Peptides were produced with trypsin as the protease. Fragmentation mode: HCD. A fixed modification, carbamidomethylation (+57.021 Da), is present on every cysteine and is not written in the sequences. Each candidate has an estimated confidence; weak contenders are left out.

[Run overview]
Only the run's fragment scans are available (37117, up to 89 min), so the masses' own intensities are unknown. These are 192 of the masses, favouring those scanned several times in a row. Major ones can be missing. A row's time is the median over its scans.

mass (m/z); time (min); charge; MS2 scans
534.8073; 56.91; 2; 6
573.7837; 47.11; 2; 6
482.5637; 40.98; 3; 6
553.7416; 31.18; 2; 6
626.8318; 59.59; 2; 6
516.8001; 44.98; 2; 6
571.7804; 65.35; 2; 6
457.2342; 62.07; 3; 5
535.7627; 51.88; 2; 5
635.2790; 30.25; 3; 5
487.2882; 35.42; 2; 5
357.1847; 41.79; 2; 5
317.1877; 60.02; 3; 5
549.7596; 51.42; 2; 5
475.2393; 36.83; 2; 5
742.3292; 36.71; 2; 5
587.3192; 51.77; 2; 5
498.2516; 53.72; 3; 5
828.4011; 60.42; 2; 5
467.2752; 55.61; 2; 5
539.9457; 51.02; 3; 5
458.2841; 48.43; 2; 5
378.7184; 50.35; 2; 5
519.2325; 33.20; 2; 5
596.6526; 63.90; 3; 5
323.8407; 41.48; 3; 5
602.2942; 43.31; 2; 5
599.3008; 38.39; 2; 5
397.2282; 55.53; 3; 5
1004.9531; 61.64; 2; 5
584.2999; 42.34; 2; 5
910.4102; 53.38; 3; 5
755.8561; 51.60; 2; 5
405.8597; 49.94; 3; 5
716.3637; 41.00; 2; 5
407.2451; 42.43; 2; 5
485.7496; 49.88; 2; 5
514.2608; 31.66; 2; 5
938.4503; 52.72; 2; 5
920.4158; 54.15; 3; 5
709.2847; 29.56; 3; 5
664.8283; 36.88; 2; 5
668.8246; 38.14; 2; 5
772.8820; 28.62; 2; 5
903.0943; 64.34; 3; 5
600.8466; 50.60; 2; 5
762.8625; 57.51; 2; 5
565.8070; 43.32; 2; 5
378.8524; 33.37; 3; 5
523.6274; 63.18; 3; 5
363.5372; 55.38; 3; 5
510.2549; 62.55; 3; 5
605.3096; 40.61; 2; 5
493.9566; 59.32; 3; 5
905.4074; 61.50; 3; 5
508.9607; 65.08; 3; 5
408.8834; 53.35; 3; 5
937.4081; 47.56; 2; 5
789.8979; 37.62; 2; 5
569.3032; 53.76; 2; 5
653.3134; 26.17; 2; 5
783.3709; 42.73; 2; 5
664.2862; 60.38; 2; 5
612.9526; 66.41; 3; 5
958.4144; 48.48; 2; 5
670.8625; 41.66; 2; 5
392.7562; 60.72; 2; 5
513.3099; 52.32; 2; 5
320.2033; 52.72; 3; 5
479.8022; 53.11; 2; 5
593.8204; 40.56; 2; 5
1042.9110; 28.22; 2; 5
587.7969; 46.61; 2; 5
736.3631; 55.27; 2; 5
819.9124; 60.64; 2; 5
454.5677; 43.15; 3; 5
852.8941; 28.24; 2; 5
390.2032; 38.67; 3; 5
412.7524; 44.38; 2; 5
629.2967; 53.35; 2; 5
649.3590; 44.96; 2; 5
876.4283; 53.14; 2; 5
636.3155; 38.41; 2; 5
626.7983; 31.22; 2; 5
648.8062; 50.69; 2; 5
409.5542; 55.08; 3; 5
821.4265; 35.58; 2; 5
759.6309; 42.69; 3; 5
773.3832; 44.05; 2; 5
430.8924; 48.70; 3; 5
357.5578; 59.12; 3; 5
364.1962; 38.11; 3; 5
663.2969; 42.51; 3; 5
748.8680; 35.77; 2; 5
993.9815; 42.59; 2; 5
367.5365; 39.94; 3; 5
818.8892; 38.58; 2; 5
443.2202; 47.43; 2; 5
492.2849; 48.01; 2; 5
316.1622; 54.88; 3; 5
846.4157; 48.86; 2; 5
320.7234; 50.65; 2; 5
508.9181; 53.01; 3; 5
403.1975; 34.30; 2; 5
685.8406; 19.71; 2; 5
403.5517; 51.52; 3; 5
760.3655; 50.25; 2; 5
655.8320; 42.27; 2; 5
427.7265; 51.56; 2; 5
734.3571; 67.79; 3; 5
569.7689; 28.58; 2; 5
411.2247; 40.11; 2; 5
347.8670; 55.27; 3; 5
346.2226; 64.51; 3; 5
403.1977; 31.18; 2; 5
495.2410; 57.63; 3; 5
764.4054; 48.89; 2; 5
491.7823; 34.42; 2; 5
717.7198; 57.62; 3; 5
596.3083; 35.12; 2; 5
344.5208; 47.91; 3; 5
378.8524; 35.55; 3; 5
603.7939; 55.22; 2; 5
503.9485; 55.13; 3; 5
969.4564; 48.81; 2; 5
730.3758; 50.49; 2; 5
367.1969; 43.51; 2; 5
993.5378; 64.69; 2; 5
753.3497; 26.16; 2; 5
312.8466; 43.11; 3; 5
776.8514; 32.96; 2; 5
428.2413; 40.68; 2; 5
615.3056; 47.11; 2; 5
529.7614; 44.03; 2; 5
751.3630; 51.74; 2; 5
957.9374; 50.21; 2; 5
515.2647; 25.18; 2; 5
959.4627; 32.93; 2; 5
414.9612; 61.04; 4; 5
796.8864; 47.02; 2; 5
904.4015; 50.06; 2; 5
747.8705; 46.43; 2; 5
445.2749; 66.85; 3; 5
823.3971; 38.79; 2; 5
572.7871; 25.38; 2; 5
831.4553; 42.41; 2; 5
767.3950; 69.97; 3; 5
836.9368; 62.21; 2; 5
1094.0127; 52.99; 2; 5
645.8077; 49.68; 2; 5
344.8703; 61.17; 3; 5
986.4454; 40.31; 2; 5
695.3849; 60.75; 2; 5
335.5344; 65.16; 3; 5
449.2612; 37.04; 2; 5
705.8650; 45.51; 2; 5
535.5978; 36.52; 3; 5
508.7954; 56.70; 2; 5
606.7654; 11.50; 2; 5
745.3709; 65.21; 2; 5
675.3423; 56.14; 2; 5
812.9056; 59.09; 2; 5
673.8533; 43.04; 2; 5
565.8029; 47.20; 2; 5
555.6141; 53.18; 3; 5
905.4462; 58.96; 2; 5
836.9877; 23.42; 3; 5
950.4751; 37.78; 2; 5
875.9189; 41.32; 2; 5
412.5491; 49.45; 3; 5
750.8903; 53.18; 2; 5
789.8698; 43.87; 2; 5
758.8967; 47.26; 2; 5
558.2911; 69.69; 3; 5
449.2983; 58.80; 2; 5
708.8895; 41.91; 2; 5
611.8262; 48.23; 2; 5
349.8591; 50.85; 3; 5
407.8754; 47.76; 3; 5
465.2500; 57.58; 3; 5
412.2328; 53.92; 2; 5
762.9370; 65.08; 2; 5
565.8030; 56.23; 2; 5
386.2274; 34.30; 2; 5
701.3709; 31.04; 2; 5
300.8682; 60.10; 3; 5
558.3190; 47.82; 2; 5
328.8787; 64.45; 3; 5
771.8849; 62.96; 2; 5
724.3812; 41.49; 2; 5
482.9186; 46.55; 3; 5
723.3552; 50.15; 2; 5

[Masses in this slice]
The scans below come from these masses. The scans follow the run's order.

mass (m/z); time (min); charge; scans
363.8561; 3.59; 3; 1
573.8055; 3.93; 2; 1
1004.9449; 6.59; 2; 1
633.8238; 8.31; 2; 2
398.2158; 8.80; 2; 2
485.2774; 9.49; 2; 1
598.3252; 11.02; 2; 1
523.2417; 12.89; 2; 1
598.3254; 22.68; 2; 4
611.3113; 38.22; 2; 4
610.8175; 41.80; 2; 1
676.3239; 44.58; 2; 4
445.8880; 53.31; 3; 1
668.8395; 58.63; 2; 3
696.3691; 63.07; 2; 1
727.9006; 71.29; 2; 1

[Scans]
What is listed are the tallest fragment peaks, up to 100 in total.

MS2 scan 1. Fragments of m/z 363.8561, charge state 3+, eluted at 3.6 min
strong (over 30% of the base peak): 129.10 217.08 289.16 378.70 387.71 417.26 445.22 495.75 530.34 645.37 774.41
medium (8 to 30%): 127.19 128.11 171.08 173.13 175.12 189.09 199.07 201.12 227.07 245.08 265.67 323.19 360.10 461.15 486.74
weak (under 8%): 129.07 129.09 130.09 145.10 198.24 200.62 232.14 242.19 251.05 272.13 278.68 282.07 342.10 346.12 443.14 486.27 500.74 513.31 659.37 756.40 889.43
Candidate sequences:
  VTDEDLKGGR (confidence 99%)
Fragment matches: y9++ at 495.75, y3 at 289.16, y8++ at 445.22, y4 at 417.26, y6 at 645.37, internal TD at 217.08, y5 at 530.34, y7++ at 387.71, y7 at 774.41, y7-H2O++ at 378.70, a2 at 173.13, internal DED at 360.10, y5++ at 265.67, internal DE at 245.08, y6++ at 323.19, internal TD-CO at 189.09, b2 at 201.12, internal TDED at 461.15, y9-H2O++ at 486.74, internal DE-H2O at 227.07, y1 at 175.12, internal TD-H2O at 199.07, y2 at 232.14, internal TDE at 346.12, y7-H2O at 756.40, internal LK at 242.19, y5-NH3 at 513.31, y4-NH3++ at 200.62, y3-NH3 at 272.13, internal DED-H2O at 342.10

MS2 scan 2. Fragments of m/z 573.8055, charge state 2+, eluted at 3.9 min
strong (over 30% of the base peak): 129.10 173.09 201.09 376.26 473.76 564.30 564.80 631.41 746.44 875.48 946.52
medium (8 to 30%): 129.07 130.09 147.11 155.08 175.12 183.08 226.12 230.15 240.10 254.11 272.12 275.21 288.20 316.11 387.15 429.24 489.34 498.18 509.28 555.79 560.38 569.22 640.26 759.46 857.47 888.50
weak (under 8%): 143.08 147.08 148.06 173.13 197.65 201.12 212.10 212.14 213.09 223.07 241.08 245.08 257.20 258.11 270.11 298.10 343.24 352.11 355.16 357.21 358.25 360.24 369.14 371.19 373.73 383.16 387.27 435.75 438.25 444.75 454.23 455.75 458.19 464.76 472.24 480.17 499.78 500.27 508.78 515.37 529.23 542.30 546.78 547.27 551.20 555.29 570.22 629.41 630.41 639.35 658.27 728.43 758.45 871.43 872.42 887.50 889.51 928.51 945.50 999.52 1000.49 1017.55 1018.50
Candidate sequences:
  EAGLERSEKK (confidence 40%)
Fragment matches: prec-H2O++ at 564.80, b2 at 201.09, y8 at 946.52, a2 at 173.09, y1-H2O at 129.10, y8++ at 473.76, y1 at 147.11, b2-H2O at 183.08, y9++ at 509.28, y2 at 275.21, b3-H2O at 240.10, y1-NH3 at 130.09, y9-H2O++ at 500.27, b3 at 258.11, y7 at 889.51, y8-H2O at 928.51, b9 at 1000.49, y9 at 1017.55, y2-H2O at 257.20, y8-H2O++ at 464.76, b8 at 872.42, b4 at 371.19

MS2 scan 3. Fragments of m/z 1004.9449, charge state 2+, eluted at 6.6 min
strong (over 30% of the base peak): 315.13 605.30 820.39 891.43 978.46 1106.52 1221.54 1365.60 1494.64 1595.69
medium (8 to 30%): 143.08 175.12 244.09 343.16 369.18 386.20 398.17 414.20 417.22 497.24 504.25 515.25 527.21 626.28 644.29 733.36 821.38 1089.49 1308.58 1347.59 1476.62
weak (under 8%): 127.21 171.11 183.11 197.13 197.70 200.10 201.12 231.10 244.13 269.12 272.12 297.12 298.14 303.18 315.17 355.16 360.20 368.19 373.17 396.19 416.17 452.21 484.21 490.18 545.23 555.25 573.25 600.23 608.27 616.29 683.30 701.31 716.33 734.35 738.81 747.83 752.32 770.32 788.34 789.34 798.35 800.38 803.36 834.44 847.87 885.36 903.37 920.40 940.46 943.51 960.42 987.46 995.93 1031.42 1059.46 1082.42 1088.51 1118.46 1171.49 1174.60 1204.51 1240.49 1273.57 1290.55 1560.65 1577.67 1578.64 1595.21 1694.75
Candidate sequences:
  AAGDVTEGSDQSASQTSGGQR (confidence 99%)
Fragment matches: y14 at 1365.60, y16 at 1595.69, y8 at 820.39, y10 at 978.46, y15 at 1494.64, b4 at 315.13, y6 at 605.30, y12 at 1221.54, y9 at 891.43, y11 at 1106.52, y5 at 504.25, y13 at 1308.58, y4 at 417.22, a5 at 386.20, y7 at 733.36, b5 at 414.20, internal DQ at 244.09, b7-H2O at 626.28, y1 at 175.12, y11-NH3 at 1089.49, internal AGDV at 343.16, y15-H2O at 1476.62, b6-H2O at 497.24, b6 at 515.25, b2 at 143.08, b7 at 644.29, y14-H2O at 1347.59, y3 at 360.20, prec-H2O++ at 995.93, y17 at 1694.75, y16-H2O at 1577.67, internal GDV at 272.12, y8-NH3 at 803.36, y11-H2O at 1088.51, b10 at 903.37, y16-H2O++ at 789.34, b11 at 1031.42, internal GDVT at 373.17, y16++ at 798.35, b13-H2O at 1171.49, b4-H2O at 297.12, y2 at 303.18, y14++ at 683.30, b3 at 200.10, internal VT at 201.12, b5-H2O at 396.19, internal TE at 231.10, y7-NH3 at 716.33, y12-NH3 at 1204.51, b10-H2O at 885.36, b12 at 1118.46, y20-H2O++ at 960.42, a7 at 616.29, b9 at 788.34, b8 at 701.31, internal VT-H2O at 183.11

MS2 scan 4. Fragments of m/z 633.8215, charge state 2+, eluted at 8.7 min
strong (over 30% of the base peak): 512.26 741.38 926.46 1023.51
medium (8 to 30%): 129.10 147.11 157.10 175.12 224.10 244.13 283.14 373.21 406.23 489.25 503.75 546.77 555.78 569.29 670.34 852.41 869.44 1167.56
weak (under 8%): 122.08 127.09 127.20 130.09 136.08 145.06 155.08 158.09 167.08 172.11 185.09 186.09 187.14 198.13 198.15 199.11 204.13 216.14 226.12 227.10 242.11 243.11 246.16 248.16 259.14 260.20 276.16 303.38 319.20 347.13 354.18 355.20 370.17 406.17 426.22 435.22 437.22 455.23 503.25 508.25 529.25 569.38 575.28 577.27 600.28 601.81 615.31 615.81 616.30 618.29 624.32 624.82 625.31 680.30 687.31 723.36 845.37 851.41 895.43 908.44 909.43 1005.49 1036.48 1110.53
Candidate sequences:
  VGSPGQATYSATK (confidence 99%)
Fragment matches: y10++ at 512.26, y9 at 926.46, y10 at 1023.51, y7 at 741.38, y8 at 869.44, b2 at 157.10, internal GSP-H2O at 224.10, y6 at 670.34, y11++ at 555.78, internal PGQ at 283.14, y10-NH3++ at 503.75, y12 at 1167.56, a2 at 129.10, y5 at 569.29, b3 at 244.13, y11-H2O++ at 546.77, y1 at 147.11, y8-NH3 at 852.41, y4 at 406.23, y8-H2O++ at 426.22, y2 at 248.16, internal PG at 155.08, y10-H2O++ at 503.25, y12-H2O++ at 575.28, internal PGQA at 354.18, prec-H2O++ at 624.82, y1-NH3 at 130.09, internal SP at 185.09, y3 at 319.20, internal PGQAT at 455.23, immonium Y at 136.08, y9-NH3 at 909.43, internal GS at 145.06, y7-H2O at 723.36, b3-H2O at 226.12, internal GQ-CO at 158.09, y9-H2O at 908.44, internal GQ at 186.09, internal SPGQ at 370.17, internal PG-CO at 127.09, a3 at 216.14, y8++ at 435.22, internal SP-H2O at 167.08, internal PGQATY at 618.29, internal GSP at 242.11, b6-H2O at 508.25, prec-NH3++ at 625.31

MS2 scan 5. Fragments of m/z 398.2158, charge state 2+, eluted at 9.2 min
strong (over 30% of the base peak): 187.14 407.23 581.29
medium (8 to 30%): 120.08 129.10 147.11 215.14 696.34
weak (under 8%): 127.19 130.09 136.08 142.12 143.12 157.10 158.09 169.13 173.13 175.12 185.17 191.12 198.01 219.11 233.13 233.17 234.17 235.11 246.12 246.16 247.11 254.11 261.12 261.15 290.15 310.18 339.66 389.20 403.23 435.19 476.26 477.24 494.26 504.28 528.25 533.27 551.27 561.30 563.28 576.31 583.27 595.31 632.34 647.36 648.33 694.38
Candidate sequences:
  TLSSPYK (confidence 99%)
Fragment matches: a2 at 187.14, y5 at 581.29, y3 at 407.23, b2 at 215.14, y1 at 147.11, y1-H2O at 129.10, b4 at 389.20, y6 at 694.38, internal PY at 261.12, immonium Y at 136.08, internal PY-CO at 233.13, y4 at 494.26, y2 at 310.18, y1-NH3 at 130.09, y5-H2O at 563.28, internal SSPY at 435.19

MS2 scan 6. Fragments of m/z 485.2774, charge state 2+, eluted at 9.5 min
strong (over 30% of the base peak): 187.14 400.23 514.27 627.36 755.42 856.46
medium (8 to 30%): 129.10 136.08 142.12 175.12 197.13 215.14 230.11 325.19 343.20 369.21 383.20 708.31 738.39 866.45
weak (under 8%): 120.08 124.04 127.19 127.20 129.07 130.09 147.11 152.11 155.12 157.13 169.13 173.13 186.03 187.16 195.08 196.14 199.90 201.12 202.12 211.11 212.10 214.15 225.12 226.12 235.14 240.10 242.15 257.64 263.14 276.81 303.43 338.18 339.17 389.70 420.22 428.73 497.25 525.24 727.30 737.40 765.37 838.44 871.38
Candidate sequences:
  ITQINPQR (confidence 99%)
Fragment matches: y6 at 755.42, y5 at 627.36, y4 at 514.27, y3 at 400.23, y7 at 856.46, a2 at 187.14, internal TQ at 230.11, b2-H2O at 197.13, y1 at 175.12, b3-H2O at 325.19, b2 at 215.14, y6-NH3 at 738.39, b3 at 343.20, y3-NH3 at 383.20, y4-NH3 at 497.25, internal QI-CO at 214.15, internal NP at 212.10, y7++ at 428.73, internal PQ at 226.12, internal TQ-CO at 202.12, internal QI at 242.15, y7-NH3++ at 420.22, y4++ at 257.64

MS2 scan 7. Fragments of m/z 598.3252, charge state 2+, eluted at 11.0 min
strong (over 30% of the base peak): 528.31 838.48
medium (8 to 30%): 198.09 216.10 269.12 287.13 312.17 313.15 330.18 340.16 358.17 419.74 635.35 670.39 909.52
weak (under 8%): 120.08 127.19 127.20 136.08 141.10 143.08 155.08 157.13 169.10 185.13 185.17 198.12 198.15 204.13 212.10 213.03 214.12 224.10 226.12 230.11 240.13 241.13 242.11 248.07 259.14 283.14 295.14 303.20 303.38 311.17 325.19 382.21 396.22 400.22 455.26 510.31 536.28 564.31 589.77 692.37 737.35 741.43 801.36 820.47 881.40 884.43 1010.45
Candidate sequences:
  AGSAAPAAAPGAVGK (confidence 99%)
Fragment matches: y10 at 838.48, y6 at 528.31, y10++ at 419.74, b4-H2O at 269.12, b5-H2O at 340.16, b4 at 287.13, y8 at 670.39, b5 at 358.17, b3-H2O at 198.09, a5 at 330.18, b3 at 216.10, y11 at 909.52, y9 at 741.43, internal AAPA at 311.17, internal AP at 169.10, internal AAP at 240.13, internal PGAV at 325.19, internal SAA-H2O at 212.10, internal AP-CO at 141.10, y3 at 303.20, a4 at 259.14, y2 at 204.13, internal PG at 155.08, internal SAA at 230.11, internal APG at 226.12, y11++ at 455.26, internal PGAVG at 382.21, internal AAA at 214.12, internal AA at 143.08

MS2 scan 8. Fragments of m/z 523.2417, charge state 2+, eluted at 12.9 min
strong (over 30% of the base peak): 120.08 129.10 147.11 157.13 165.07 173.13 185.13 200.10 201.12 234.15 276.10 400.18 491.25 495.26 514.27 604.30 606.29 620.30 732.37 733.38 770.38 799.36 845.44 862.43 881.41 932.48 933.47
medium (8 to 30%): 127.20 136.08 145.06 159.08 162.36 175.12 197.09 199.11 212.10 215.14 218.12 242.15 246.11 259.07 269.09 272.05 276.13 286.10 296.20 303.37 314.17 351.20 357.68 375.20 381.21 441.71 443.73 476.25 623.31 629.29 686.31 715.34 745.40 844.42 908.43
Candidate sequences:
  M(+15.99)QFQNFSK (confidence 99%)
Fragment matches: y6 at 770.38, y1-H2O at 129.10, immonium F at 120.08, y2 at 234.15, y1 at 147.11, y5-NH3 at 606.29, b2 at 276.10, y7-NH3 at 881.41, y4 at 495.26, y5 at 623.31, y3 at 381.21, b2-CH4SO at 212.10, b2-NH3 at 259.07
Probable co-eluting peptide: LAELESQTR, charge 2, m/z 523.78; its peaks: y1 at 175.12, b2 at 185.13, b3 at 314.17, y5 at 620.30, y6 at 733.38, y8 at 933.47

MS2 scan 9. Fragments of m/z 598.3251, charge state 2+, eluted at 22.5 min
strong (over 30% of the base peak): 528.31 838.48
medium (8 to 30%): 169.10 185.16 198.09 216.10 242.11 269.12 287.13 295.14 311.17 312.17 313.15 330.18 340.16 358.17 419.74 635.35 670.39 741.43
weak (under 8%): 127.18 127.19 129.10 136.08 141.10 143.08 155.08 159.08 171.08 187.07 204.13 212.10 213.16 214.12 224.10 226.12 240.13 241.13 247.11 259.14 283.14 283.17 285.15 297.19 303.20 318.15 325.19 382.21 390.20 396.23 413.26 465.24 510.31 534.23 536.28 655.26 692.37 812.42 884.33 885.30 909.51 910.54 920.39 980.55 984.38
Same precursor as scan 7, but 11 min later. Recurring here: scan 7's y2, y3, y6, y8, y9, y10, y10++ and y11.
Candidate sequences:
  AGSAAPAAAPGAVGK (confidence 99%)
Fragment matches: y10 at 838.48, y6 at 528.31, y10++ at 419.74, b5-H2O at 340.16, b4 at 287.13, b4-H2O at 269.12, b5 at 358.17, y8 at 670.39, y9 at 741.43, b3 at 216.10, a5 at 330.18, b3-H2O at 198.09, internal AP at 169.10, internal AAPA at 311.17, y11 at 909.51, internal AAP at 240.13, y2 at 204.13, a4 at 259.14, internal PGAV at 325.19, internal AP-CO at 141.10, internal AA at 143.08, internal PGAVG at 382.21, y1-H2O at 129.10, y12 at 980.55, y3 at 303.20, internal APG at 226.12, internal PG at 155.08, internal SA at 159.08, internal GAVG at 285.15, internal AAA at 214.12

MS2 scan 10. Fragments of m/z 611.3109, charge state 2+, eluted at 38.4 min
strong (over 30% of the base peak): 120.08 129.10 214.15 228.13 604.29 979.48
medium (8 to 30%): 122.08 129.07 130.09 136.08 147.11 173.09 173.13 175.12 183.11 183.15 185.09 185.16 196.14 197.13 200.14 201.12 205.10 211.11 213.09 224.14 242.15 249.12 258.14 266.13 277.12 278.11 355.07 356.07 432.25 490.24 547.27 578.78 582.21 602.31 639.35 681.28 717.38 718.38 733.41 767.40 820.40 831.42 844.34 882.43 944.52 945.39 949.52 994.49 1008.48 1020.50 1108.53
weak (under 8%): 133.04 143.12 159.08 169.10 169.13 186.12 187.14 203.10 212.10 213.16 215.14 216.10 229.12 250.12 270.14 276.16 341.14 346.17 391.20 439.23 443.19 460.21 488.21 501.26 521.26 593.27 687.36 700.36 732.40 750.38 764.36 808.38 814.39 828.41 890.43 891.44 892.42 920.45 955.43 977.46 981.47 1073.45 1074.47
Candidate sequences:
  LNYNIGN(+0.98)GVEK (confidence 99%)
Fragment matches: y6 at 604.29, b2 at 228.13, y1-H2O at 129.10, y9 at 994.49, immonium Y at 136.08, y8 at 831.42, y7 at 717.38, y1 at 147.11, y4 at 432.25, b2-NH3 at 211.11, y5 at 547.27, y2-H2O at 258.14, y10 at 1108.53, y1-NH3 at 130.09, a2 at 200.14, prec-H2O++ at 602.31, b4-NH3 at 488.21, b3 at 391.20, y2 at 276.16, y9-NH3 at 977.46, y8-NH3 at 814.39, y7-NH3 at 700.36

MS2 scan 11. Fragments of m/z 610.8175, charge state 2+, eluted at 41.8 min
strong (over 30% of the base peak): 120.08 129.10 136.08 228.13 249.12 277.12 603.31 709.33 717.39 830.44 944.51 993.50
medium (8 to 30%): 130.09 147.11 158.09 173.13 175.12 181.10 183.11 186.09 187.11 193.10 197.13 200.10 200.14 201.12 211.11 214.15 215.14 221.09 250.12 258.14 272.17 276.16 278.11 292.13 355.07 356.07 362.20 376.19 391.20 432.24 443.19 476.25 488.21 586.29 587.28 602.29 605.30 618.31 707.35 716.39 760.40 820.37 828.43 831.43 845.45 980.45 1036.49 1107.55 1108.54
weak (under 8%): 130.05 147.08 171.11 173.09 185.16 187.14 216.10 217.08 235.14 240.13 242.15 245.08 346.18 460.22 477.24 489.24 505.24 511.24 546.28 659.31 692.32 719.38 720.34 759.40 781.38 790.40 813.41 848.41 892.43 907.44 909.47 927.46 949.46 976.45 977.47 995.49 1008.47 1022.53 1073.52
Relative to scan 10, the neutral mass is about 0.99 Da lighter. Recurring here: scan 10's b2, b3, y1, y2 and y4. Shifted by that mass: that scan's y5 to 546.28, y6 to 603.31, y7 to 716.39, y8 to 830.44, y9 to 993.50.
Candidate sequences:
  LNYNIGNGVEK (confidence 99%)
Fragment matches: immonium Y at 136.08, b2 at 228.13, y6 at 603.31, y1-H2O at 129.10, y9 at 993.50, y8 at 830.44, y7 at 716.39, y1 at 147.11, b2-NH3 at 211.11, a2 at 200.14, y1-NH3 at 130.09, y2-H2O at 258.14, y4 at 432.24, y2 at 276.16, b3 at 391.20, y10 at 1107.55, b4-NH3 at 488.21, y5 at 546.28, b4 at 505.24, y8-NH3 at 813.41, b9-H2O at 927.46

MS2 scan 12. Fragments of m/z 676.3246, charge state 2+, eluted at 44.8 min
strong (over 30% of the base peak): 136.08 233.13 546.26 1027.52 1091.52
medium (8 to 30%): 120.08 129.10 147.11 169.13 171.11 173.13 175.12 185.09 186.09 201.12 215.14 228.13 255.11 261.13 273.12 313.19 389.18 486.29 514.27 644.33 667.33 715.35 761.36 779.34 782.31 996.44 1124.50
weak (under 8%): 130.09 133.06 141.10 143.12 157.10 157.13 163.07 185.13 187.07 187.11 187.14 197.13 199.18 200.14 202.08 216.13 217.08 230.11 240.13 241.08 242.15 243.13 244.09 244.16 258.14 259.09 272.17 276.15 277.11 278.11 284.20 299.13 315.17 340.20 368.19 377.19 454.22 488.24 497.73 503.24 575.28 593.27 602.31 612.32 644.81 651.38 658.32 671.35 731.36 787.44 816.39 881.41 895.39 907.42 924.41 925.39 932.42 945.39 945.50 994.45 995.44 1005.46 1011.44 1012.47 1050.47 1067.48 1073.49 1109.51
Candidate sequences:
  M(+15.99)IPSKPM(+15.99)CVEK (confidence 99%)
Fragment matches: a2 at 233.13, y9 at 1091.52, y9++ at 546.26, y9-CH4SO at 1027.52, y6 at 779.34, y1-H2O at 129.10, prec-CH4SO++ at 644.33, y9-CH4SO++ at 514.27, b2 at 261.13, y1 at 147.11, internal PSK at 313.19, prec-H2O++ at 667.33, y1-NH3 at 130.09, y2-H2O at 258.14, b2-CH4SO at 197.13, y2 at 276.15, y7++ at 454.22, y8++ at 497.73

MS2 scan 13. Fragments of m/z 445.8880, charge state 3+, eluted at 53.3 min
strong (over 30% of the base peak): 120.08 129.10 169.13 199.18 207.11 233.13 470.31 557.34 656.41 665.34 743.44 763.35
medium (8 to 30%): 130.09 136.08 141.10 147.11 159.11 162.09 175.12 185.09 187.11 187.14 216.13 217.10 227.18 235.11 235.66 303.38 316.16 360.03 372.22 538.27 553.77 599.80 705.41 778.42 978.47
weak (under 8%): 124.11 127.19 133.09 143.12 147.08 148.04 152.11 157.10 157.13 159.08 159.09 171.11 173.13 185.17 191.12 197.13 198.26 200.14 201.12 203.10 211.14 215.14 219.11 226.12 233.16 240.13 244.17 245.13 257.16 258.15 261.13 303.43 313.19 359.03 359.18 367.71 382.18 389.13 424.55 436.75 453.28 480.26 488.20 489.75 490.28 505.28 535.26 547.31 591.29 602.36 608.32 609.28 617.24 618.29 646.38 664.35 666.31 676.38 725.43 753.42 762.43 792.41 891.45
Compared with scan 12, the neutral mass is about 15.99 Da lighter. Recurring here: that scan's b2 and y1. Moved by the same mass, divided by the ion's charge: scan 12's y6 to 763.35, y8++ to 489.75, y9++ to 538.27.
Candidate sequences:
  M(+15.99)IPSKPMCVEK (confidence 99%)
Fragment matches: a2 at 233.13, y1-H2O at 129.10, y6 at 763.35, y9++ at 538.27, y1 at 147.11, y1-NH3 at 130.09, y8 at 978.47, prec-CH4SO+++ at 424.55, y7 at 891.45, y9+++ at 359.18, b2-CH4SO at 197.13, y2-H2O at 258.15, y4 at 535.26, b2 at 261.13, y6++ at 382.18, y8++ at 489.75

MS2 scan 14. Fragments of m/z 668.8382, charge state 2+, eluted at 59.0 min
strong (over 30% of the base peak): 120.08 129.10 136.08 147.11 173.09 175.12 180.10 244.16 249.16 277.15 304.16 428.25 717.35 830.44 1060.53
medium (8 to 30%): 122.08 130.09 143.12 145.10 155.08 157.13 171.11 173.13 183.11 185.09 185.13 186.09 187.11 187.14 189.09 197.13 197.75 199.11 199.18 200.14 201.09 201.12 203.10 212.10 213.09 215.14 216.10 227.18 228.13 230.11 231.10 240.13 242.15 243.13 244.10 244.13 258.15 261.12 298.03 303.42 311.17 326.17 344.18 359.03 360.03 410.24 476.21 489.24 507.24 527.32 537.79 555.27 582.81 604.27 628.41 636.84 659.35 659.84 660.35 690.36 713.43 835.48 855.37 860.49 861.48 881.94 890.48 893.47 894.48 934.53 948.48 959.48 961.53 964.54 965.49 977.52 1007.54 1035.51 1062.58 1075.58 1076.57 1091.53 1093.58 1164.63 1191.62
Candidate sequences:
  YLTEILQGDER (confidence 99%)
Fragment matches: immonium Y at 136.08, y9 at 1060.53, y6 at 717.35, a2 at 249.16, y7 at 830.44, y2 at 304.16, y1 at 175.12, b2 at 277.15, y5 at 604.27, prec-H2O++ M+1 at 660.35, y8 at 959.48, prec-H2O++ at 659.84, y4 at 476.21, internal LTE at 344.18, b7 at 861.48, internal LTE-H2O at 326.17, b4 at 507.24, b4-H2O at 489.24

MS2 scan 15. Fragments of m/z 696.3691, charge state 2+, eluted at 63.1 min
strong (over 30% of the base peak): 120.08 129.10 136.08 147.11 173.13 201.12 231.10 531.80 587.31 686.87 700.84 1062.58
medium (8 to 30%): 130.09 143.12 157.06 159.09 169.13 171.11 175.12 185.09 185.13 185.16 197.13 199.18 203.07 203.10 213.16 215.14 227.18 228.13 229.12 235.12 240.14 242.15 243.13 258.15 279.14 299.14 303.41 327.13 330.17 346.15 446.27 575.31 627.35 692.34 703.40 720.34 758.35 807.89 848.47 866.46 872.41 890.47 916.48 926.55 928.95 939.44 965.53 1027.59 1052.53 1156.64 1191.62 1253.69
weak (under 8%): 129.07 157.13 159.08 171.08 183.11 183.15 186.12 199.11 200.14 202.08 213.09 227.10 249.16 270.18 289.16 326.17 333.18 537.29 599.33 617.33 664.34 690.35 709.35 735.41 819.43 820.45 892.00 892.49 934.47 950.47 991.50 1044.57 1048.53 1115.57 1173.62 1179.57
Candidate sequences:
  SLEPVYKELGEK (confidence 90%)
Fragment matches: a2 at 173.13, y1-H2O at 129.10, b2 at 201.12, y9 at 1062.58, y9++ at 531.80, immonium Y at 136.08, y10-H2O++ at 587.31, y1 at 147.11, y7 at 866.46, y1-NH3 at 130.09, y8 at 965.53, b3 at 330.17, y5 at 575.31, y6 at 703.40, y10 at 1191.62, y2-H2O at 258.15, y4 at 446.27, b2-H2O at 183.11, internal EPV at 326.17, y10-H2O at 1173.62, y3 at 333.18, y9-H2O at 1044.57, internal PVYKE at 617.33

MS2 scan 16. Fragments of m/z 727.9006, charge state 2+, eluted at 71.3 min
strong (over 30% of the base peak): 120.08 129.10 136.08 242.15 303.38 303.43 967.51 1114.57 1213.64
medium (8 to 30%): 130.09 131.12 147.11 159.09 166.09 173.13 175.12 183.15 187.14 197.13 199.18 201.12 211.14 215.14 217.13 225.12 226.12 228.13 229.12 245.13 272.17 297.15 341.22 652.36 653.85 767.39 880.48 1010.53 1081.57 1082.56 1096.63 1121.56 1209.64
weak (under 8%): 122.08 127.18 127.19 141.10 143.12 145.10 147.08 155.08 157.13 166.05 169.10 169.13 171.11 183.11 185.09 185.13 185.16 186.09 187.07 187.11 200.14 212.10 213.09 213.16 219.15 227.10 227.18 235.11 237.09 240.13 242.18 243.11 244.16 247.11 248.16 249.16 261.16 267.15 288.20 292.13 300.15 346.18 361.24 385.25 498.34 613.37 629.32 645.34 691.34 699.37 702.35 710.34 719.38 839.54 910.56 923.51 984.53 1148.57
Candidate sequences:
  IQVFSLDGSFLTK (confidence 99%)
Fragment matches: immonium F at 120.08, b2 at 242.15, y1-H2O at 129.10, y10 at 1114.57, y11 at 1213.64, y9 at 967.51, y6 at 652.36, y1 at 147.11, y7 at 767.39, b2-NH3 at 225.12, b3 at 341.22, y8 at 880.48, y1-NH3 at 130.09, internal GSF at 292.13, prec-NH3++ at 719.38, y2 at 248.16, y3 at 361.24

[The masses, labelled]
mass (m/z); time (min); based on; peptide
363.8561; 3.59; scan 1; VTDEDLKGGR
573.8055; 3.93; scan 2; EAGLERSEKK (only a guess)
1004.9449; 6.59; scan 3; AAGDVTEGSDQSASQTSGGQR
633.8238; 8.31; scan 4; VGSPGQATYSATK
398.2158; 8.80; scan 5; TLSSPYK
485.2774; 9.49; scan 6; ITQINPQR
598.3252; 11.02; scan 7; AGSAAPAAAPGAVGK
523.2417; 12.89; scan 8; M(+15.99)QFQNFSK
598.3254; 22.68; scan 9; AGSAAPAAAPGAVGK
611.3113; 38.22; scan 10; LNYNIGN(+0.98)GVEK
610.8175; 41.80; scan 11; LNYNIGNGVEK
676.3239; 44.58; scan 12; M(+15.99)IPSKPM(+15.99)CVEK
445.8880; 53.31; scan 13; M(+15.99)IPSKPMCVEK
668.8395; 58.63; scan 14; YLTEILQGDER
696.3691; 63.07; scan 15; SLEPVYKELGEK
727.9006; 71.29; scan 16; IQVFSLDGSFLTK